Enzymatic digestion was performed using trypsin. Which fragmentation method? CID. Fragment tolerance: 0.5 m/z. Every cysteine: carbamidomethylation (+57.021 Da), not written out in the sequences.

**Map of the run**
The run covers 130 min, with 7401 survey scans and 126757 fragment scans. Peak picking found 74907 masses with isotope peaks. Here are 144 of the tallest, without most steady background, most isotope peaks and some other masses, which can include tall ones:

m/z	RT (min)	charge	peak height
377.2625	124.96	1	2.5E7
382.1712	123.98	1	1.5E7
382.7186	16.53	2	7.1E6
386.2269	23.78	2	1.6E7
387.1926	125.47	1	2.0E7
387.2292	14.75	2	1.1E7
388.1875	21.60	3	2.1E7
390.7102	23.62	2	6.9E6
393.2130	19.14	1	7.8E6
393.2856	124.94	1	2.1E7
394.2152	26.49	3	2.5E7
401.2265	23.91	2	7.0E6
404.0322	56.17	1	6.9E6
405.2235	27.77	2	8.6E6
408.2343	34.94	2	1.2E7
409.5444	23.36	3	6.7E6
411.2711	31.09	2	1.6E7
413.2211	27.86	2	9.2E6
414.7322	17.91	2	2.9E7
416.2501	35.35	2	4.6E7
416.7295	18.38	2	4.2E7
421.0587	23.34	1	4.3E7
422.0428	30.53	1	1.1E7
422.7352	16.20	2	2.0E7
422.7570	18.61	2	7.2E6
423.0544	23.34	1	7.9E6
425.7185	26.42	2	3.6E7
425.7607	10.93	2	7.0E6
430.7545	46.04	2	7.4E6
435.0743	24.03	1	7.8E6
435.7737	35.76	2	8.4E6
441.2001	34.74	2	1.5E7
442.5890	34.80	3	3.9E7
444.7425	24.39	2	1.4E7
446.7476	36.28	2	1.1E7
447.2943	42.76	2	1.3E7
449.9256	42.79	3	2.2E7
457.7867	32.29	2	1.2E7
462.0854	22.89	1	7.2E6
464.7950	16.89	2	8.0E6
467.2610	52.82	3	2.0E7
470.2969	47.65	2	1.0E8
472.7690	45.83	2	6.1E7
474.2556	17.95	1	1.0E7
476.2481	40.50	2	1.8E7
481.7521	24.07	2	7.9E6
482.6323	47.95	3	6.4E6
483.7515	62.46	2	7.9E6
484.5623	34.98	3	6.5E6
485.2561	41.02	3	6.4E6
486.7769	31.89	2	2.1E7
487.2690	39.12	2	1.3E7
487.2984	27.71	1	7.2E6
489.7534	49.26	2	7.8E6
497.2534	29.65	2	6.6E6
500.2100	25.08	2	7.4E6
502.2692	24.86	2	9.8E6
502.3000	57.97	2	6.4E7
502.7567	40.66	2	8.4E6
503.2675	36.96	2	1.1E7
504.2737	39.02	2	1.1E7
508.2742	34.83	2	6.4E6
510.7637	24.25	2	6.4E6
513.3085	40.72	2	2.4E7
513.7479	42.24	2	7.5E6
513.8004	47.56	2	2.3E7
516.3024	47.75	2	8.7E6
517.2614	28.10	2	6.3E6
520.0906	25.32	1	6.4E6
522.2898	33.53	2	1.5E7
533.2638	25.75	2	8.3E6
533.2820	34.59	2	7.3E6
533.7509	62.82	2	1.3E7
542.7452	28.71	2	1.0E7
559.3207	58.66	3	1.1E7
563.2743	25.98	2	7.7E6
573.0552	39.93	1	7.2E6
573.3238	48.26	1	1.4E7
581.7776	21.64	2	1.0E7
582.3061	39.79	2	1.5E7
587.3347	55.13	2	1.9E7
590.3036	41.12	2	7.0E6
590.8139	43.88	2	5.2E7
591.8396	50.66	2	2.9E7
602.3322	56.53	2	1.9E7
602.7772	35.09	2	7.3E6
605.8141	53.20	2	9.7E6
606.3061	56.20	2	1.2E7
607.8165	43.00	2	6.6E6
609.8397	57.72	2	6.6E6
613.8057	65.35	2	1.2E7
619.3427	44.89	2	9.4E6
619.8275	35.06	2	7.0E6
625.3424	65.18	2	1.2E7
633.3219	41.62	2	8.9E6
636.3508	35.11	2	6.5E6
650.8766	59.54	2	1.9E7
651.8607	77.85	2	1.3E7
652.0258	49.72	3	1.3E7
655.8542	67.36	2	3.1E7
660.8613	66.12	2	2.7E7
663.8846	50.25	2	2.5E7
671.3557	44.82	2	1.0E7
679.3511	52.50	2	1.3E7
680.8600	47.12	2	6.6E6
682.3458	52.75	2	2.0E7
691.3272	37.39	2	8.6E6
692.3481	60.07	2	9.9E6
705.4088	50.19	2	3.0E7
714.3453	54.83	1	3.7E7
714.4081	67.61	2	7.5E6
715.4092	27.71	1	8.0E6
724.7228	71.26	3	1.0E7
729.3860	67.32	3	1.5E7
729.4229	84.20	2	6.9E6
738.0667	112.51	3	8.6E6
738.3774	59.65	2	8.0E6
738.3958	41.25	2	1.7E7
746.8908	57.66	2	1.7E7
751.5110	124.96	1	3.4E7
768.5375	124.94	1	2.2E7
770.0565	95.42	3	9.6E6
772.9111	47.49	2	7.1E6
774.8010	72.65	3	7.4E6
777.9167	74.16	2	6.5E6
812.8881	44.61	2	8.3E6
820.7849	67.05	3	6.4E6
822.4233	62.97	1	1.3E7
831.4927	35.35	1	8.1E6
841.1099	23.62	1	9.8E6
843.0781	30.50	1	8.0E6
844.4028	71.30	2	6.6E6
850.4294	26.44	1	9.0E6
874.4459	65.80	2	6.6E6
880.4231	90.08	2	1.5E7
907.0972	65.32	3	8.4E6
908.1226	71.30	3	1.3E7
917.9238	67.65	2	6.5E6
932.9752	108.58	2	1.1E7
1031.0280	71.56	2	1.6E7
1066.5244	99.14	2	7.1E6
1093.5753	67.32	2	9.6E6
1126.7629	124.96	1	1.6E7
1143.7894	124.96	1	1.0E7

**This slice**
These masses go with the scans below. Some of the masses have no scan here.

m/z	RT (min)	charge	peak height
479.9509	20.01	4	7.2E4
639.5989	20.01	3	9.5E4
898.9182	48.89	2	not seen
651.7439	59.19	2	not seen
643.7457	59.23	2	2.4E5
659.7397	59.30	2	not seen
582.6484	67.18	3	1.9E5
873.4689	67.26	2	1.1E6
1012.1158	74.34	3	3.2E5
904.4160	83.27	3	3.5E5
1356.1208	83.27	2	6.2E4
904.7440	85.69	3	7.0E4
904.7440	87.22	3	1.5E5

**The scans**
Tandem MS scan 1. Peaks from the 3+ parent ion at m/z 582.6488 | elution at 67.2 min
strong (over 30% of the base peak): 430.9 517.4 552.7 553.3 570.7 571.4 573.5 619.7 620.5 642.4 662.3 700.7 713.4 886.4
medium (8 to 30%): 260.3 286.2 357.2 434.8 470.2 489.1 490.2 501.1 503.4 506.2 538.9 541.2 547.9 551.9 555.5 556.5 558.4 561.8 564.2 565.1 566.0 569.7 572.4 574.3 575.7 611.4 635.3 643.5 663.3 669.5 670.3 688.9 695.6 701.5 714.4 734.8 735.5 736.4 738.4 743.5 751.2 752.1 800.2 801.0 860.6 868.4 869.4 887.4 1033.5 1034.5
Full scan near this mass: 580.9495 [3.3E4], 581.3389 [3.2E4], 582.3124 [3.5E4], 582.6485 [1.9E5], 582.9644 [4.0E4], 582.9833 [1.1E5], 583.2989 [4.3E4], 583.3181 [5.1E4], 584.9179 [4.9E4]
Top hit: NEILAESEFAAPTIIK
Est. probability: 0.99
Not ruled out: -
Interpreted peaks:
* 260.3 = y(2)
* 286.2 = y(5)^2
* 357.2 = b(3) or y(7)^2
* 430.9 = y(8)^2
* 434.8 = b(8)-18^2
* 470.2 = b(4)
* 517.4 = b(9)^2
* 538.9 = y(10)^2
* 541.2 = b(5)
* 552.7 = b(10)^2
* 571.4 = y(5)
* 572.4 = y(5)+i
* 642.4 = y(6)
* 643.5 = y(6)+i
* 670.3 = b(6)
* 695.6 = y(13)^2
* 713.4 = y(7)
* 714.4 = y(7)+i
* 752.1 = y(14)^2
* 860.6 = y(8)
* 868.4 = b(8)-18
* 886.4 = b(8)
* 887.4 = b(8)+i
* 1033.5 = b(9)
* 1034.5 = b(9)+i

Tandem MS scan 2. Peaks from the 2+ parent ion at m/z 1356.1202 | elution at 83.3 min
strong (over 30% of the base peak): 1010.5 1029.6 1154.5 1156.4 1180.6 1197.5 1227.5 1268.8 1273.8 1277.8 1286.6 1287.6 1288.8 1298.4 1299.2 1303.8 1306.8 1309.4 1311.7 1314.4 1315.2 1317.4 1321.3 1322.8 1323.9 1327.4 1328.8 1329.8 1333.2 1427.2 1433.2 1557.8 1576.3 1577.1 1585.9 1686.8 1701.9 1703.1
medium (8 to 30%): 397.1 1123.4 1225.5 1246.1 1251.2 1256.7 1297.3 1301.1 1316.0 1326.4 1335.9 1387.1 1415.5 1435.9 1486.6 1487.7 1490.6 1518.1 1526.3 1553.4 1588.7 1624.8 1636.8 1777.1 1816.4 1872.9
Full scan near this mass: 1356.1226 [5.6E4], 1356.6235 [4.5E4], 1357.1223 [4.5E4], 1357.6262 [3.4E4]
Top hit: VPGLEDDNGQEAAEYLSECLLSSSK
Est. probability: 0.90
Not ruled out: -
Interpreted peaks:
* 1010.5 = y(9)
* 1123.4 = y(10)
* 1154.5 = b(11)
* 1225.5 = b(12)
* 1286.6 = y(11)
* 1287.6 = y(11)+i
* 1306.8 = y(24)^2
* 1415.5 = y(12)
* 1486.6 = y(13)
* 1487.7 = y(13)+i
* 1557.8 = y(14)
* 1588.7 = b(15)
* 1686.8 = y(15)
* 1701.9 = b(16)
* 1703.1 = b(16)+i

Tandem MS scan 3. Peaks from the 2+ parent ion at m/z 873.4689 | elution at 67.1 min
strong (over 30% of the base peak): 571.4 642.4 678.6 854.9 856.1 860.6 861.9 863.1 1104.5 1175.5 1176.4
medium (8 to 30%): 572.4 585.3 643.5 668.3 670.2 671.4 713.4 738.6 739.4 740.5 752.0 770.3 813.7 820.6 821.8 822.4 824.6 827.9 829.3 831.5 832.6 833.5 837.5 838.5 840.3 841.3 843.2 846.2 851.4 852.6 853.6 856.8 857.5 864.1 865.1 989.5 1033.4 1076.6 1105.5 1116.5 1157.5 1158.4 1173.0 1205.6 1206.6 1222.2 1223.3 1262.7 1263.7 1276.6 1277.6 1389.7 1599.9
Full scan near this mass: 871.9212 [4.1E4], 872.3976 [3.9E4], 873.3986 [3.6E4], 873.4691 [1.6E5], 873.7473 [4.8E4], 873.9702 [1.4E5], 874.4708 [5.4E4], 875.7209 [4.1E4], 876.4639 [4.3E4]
Same neutral mass as scan 1, in a different charge state and at about the same time. Recurring here: that scan's b(6), b(9), y(5), y(6), y(7), y(8) and y(14)^2.
Top hit: NEILAESEFAAPTIIK
Est. probability: 0.99
Not ruled out: -
Interpreted peaks:
* 571.4 = y(5)
* 572.4 = y(5)+i
* 642.4 = y(6)
* 643.5 = y(6)+i
* 670.2 = b(6)
* 713.4 = y(7)
* 739.4 = b(7)-18
* 752.0 = y(14)^2
* 860.6 = y(8)
* 989.5 = y(9)
* 1033.4 = b(9)
* 1076.6 = y(10)
* 1104.5 = b(10)
* 1105.5 = b(10)+i
* 1157.5 = b(11)-18
* 1158.4 = b(11)-17
* 1175.5 = b(11)
* 1176.4 = b(11)+i
* 1205.6 = y(11)
* 1206.6 = y(11)+i
* 1276.6 = y(12)
* 1277.6 = y(12)+i
* 1389.7 = y(13)
* 1599.9 = b(15)

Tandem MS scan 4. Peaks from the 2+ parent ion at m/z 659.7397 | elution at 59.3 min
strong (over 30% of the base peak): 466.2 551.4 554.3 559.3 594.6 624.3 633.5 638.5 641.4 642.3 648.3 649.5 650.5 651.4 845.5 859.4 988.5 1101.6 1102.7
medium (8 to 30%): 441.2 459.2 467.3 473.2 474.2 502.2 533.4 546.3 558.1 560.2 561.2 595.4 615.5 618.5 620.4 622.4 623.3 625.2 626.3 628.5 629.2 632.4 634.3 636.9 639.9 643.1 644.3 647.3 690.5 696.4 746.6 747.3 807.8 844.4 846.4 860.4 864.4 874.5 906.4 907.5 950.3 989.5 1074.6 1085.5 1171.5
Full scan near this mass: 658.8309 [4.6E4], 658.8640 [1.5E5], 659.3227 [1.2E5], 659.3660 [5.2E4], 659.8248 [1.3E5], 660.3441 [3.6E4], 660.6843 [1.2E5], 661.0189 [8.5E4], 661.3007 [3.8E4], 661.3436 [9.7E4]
Top hit: EAPAMGGM[+15.9949]GGM[+15.9949]DY
Est. probability: 0.35
Not ruled out: EAPAM[+15.9949]GGMGGM[+15.9949]DY (confidence 0.15); EAPAM[+15.9949]GGM[+15.9949]GGMDY (confidence 0.10)
Interpreted peaks, taking the likeliest candidate:
* 558.1 = y(5)
* 650.5 = precursor-18^2
* 950.3 = y(9)
* 1171.5 = y(12)-18

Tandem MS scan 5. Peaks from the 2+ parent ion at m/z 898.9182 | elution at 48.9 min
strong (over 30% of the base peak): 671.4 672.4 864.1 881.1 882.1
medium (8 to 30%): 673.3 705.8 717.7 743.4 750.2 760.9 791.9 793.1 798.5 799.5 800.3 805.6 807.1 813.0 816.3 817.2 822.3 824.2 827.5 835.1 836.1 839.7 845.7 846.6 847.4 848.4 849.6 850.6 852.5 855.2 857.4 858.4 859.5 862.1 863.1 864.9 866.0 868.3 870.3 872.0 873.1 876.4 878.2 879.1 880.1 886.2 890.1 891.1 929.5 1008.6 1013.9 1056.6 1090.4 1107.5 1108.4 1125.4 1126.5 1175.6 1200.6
Top hit: GLSESFSCEGAPAQSLR with an M+1 precursor
Est. probability: 0.75
Not ruled out: -
Interpreted peaks:
* 671.4 = y(6)
* 672.4 = y(6)+i
* 799.5 = y(8)
* 868.3 = b(8)
* 1107.5 = b(11)-18
* 1108.4 = b(11)-18+i
* 1125.4 = b(11)
* 1126.5 = b(11)+i
* 1175.6 = y(11)

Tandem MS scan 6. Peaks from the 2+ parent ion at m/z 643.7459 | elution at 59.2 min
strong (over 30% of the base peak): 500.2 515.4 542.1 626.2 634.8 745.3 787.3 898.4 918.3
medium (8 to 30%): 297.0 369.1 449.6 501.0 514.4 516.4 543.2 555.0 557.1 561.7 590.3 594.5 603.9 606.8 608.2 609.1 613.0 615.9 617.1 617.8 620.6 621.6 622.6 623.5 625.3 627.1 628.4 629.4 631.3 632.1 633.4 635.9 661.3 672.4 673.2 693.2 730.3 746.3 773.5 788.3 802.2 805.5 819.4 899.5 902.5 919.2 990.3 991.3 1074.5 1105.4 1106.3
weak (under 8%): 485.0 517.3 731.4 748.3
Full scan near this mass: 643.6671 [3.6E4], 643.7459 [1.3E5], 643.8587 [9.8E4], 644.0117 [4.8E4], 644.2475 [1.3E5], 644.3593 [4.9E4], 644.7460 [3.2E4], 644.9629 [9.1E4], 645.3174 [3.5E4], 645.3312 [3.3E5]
Top hit: EAPAMGGMGGMDY
Est. probability: 0.99
Not ruled out: -
Interpreted peaks:
* 297.0 = y(2)
* 369.1 = b(4)
* 485.0 = y(4)
* 500.2 = b(5)
* 501.0 = b(5)+i
* 542.1 = y(5)
* 634.8 = precursor-18^2
* 673.2 = y(6)
* 730.3 = y(7)
* 731.4 = y(7)+i
* 745.3 = b(8)
* 746.3 = b(8)+i
* 787.3 = y(8)
* 788.3 = y(8)+i
* 802.2 = b(9)
* 918.3 = y(9)
* 919.2 = y(9)+i
* 1105.4 = b(12)
* 1106.3 = b(12)+i

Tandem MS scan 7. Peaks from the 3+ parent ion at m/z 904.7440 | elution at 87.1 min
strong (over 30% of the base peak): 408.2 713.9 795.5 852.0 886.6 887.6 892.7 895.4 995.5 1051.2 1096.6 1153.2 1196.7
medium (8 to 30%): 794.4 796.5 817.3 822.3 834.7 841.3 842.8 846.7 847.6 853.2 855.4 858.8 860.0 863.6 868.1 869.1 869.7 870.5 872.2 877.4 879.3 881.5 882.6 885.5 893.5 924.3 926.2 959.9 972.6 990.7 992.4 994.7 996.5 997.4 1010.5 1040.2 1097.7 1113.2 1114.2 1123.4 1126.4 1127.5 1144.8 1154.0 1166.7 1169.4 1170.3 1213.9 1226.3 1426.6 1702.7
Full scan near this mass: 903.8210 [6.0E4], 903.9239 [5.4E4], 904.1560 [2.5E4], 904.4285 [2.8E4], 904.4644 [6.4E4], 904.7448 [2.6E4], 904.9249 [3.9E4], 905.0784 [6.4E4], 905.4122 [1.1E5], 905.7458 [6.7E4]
Top hit: VPGLEDDN[+0.9840]GQEAAEYLSECLLSSSK
Est. probability: 0.75
Not ruled out: -
Interpreted peaks:
* 408.2 = y(4)
* 713.9 = b(14)^2
* 794.4 = y(7)
* 795.5 = b(15)^2
* 841.3 = b(8)
* 842.8 = b(16)-18^2
* 852.0 = b(16)^2
* 886.6 = b(17)-18^2
* 895.4 = b(17)^2
* 959.9 = b(18)^2
* 992.4 = y(9)-18
* 1010.5 = y(9)
* 1040.2 = b(19)^2
* 1051.2 = y(19)^2
* 1096.6 = b(20)^2
* 1123.4 = y(10)
* 1153.2 = b(21)^2
* 1196.7 = b(22)^2
* 1426.6 = b(14)
* 1702.7 = b(16)

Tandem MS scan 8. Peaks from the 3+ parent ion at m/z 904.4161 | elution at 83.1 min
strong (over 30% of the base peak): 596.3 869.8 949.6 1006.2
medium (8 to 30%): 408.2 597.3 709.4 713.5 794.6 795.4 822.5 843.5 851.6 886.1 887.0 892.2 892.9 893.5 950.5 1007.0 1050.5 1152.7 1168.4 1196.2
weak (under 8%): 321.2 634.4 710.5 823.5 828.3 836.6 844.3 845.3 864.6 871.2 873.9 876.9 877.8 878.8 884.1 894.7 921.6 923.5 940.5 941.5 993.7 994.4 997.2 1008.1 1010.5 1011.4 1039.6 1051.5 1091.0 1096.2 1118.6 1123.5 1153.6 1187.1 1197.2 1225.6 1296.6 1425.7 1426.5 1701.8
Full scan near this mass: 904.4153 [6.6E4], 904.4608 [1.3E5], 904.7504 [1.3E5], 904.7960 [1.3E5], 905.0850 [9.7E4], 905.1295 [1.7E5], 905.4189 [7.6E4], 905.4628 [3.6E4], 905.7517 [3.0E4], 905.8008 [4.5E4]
The same neutral mass as scan 2, at another charge and at about the same time. The peaks in common include that scan's b(12), b(16), y(9) and y(10).
Top hit: VPGLEDDNGQEAAEYLSECLLSSSK
Est. probability: 0.90
Not ruled out: -
Interpreted peaks:
* 321.2 = y(3)
* 408.2 = y(4)
* 634.4 = y(6)
* 713.5 = b(14)^2
* 794.6 = y(7) or b(15)^2
* 822.5 = b(8)-18
* 823.5 = b(8)-18+i
* 851.6 = b(16)^2
* 886.1 = b(17)-18^2
* 923.5 = y(8)
* 993.7 = y(18)^2
* 1010.5 = y(9)
* 1011.4 = y(9)+i
* 1039.6 = b(19)^2
* 1096.2 = b(20)^2
* 1123.5 = y(10)
* 1152.7 = b(21)^2
* 1187.1 = b(22)-18^2
* 1196.2 = b(22)^2
* 1225.6 = b(12)
* 1296.6 = b(13)
* 1425.7 = b(14)
* 1426.5 = b(14)+i
* 1701.8 = b(16)

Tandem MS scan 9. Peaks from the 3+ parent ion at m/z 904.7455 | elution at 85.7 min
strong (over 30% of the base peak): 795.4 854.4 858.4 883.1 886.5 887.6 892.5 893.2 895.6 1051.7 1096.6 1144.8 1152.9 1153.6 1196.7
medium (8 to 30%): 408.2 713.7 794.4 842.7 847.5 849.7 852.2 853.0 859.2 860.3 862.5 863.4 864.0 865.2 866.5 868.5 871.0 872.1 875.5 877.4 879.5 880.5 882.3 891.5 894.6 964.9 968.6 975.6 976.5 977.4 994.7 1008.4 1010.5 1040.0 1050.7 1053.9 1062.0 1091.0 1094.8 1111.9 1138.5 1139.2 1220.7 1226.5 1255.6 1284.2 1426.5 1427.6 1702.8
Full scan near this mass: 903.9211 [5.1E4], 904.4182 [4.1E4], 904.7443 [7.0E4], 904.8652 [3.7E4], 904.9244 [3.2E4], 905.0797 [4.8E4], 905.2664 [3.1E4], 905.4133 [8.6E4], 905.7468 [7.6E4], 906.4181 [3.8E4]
Compared with scan 8, the neutral mass is about 0.99 Da heavier. The peaks in common include scan 8's b(19)^2, b(20)^2, b(21)^2, y(4) and y(9).
Top hit: VPGLEDDN[+0.9840]GQEAAEYLSECLLSSSK
Est. probability: 0.80
Not ruled out: VPGLEDDNGQ[+0.9840]EAAEYLSECLLSSSK (confidence 0.05)
Interpreted peaks, taking the likeliest candidate:
* 408.2 = y(4)
* 794.4 = y(7)
* 795.4 = b(15)^2
* 852.2 = b(16)^2
* 880.5 = b(9)-18
* 886.5 = b(17)-18^2
* 895.6 = b(17)^2
* 1008.4 = b(10)-18
* 1010.5 = y(9)
* 1040.0 = b(19)^2
* 1051.7 = y(19)^2
* 1096.6 = b(20)^2
* 1138.5 = b(11)-17
* 1152.9 = b(21)^2
* 1196.7 = b(22)^2
* 1226.5 = b(12)
* 1426.5 = b(14)
* 1427.6 = b(14)+i
* 1702.8 = b(16)

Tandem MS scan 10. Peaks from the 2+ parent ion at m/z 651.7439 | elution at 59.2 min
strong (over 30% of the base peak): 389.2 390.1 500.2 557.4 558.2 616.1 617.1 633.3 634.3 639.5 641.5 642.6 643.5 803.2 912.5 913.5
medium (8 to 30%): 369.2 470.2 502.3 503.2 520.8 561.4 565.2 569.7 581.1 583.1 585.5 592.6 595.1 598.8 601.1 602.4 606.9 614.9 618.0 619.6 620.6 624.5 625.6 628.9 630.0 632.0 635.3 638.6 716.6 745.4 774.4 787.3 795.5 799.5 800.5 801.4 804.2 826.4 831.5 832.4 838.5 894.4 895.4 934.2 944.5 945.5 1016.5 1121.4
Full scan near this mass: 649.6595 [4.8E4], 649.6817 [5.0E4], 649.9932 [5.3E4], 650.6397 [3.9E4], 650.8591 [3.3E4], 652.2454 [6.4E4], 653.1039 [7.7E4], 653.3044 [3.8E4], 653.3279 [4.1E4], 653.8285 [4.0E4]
Against scan 6, the neutral mass is about 16.00 Da heavier. The peaks in common include scan 6's b(4), b(5) and b(8). Shifted by that mass: scan 6's b(12) to 1121.4, y(8) to 803.2, y(9) to 934.2.
Top hit: EAPAMGGMGGM[+15.9949]DY
Est. probability: 0.85
Not ruled out: -
Interpreted peaks:
* 369.2 = b(4)
* 500.2 = b(5)
* 557.4 = b(6)
* 642.6 = precursor-18^2
* 745.4 = b(8)
* 803.2 = y(8)
* 804.2 = y(8)+i
* 934.2 = y(9)
* 1121.4 = b(12)

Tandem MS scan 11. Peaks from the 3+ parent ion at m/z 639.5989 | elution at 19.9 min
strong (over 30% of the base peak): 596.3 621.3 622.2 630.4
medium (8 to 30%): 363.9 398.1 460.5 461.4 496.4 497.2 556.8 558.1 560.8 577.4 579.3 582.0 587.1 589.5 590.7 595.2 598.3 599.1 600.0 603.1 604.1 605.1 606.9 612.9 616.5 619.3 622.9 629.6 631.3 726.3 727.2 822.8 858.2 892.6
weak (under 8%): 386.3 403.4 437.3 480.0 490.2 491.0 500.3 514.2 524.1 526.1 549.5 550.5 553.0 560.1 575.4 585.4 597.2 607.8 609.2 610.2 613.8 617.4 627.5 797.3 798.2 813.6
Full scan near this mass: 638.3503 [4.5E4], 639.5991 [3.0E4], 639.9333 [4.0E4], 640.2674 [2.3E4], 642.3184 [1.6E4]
Top hit: MAADHHAADAEAPAHSAED
Est. probability: 0.99
Not ruled out: -
Interpreted peaks:
* 363.9 = y(7)^2
* 496.4 = b(10)^2
* 526.1 = b(5)
* 556.8 = y(11)^2
* 558.1 = y(5)
* 560.8 = b(11)^2
* 596.3 = b(12)^2
* 726.3 = y(7)
* 727.2 = y(7)+i
* 797.3 = y(8)
* 858.2 = y(17)^2
* 892.6 = b(18)^2

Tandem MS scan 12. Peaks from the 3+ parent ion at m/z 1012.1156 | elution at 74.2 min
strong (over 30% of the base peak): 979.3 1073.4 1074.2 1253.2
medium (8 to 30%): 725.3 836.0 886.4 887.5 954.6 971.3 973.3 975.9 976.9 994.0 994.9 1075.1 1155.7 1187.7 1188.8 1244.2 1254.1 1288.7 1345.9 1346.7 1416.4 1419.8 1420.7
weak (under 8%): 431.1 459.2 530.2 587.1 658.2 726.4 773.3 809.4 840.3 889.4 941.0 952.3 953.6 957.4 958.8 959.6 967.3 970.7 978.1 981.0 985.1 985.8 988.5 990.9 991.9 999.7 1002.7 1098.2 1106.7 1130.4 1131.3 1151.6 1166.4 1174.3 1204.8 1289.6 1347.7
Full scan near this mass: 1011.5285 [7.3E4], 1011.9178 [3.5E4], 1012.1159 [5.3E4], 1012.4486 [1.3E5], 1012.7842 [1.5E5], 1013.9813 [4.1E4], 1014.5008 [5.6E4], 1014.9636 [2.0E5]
Top hit: VPFDAPPVAEFTHGGSCVYYDGWYDGK
Est. probability: 0.90
Not ruled out: -
Interpreted peaks:
* 459.2 = b(4)
* 530.2 = b(5)
* 725.3 = y(6)
* 726.4 = y(6)+i
* 836.0 = y(22)^3
* 840.3 = y(7)
* 979.3 = y(26)^3
* 1106.7 = y(19)^2
* 1155.7 = b(21)^2
* 1166.4 = y(9)
* 1204.8 = y(21)^2
* 1244.2 = y(22)-18^2
* 1253.2 = y(22)^2
* 1288.7 = y(23)^2
* 1345.9 = y(24)^2
* 1416.4 = b(25)^2
* 1419.8 = y(25)^2

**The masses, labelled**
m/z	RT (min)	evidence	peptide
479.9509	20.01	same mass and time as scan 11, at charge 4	MAADHHAADAEAPAHSAED
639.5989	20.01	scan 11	MAADHHAADAEAPAHSAED
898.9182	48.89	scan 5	GLSESFSCEGAPAQSLR with an M+1 precursor (uncertain)
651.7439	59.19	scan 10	EAPAMGGMGGM[+15.9949]DY
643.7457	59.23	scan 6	EAPAMGGMGGMDY
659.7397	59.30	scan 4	EAPAMGGM[+15.9949]GGM[+15.9949]DY (only a guess)
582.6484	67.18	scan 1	NEILAESEFAAPTIIK
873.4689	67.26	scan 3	NEILAESEFAAPTIIK
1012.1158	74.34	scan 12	VPFDAPPVAEFTHGGSCVYYDGWYDGK
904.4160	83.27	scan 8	VPGLEDDNGQEAAEYLSECLLSSSK
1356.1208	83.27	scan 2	VPGLEDDNGQEAAEYLSECLLSSSK
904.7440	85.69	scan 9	VPGLEDDN[+0.9840]GQEAAEYLSECLLSSSK (site uncertain)
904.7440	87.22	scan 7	VPGLEDDN[+0.9840]GQEAAEYLSECLLSSSK (uncertain)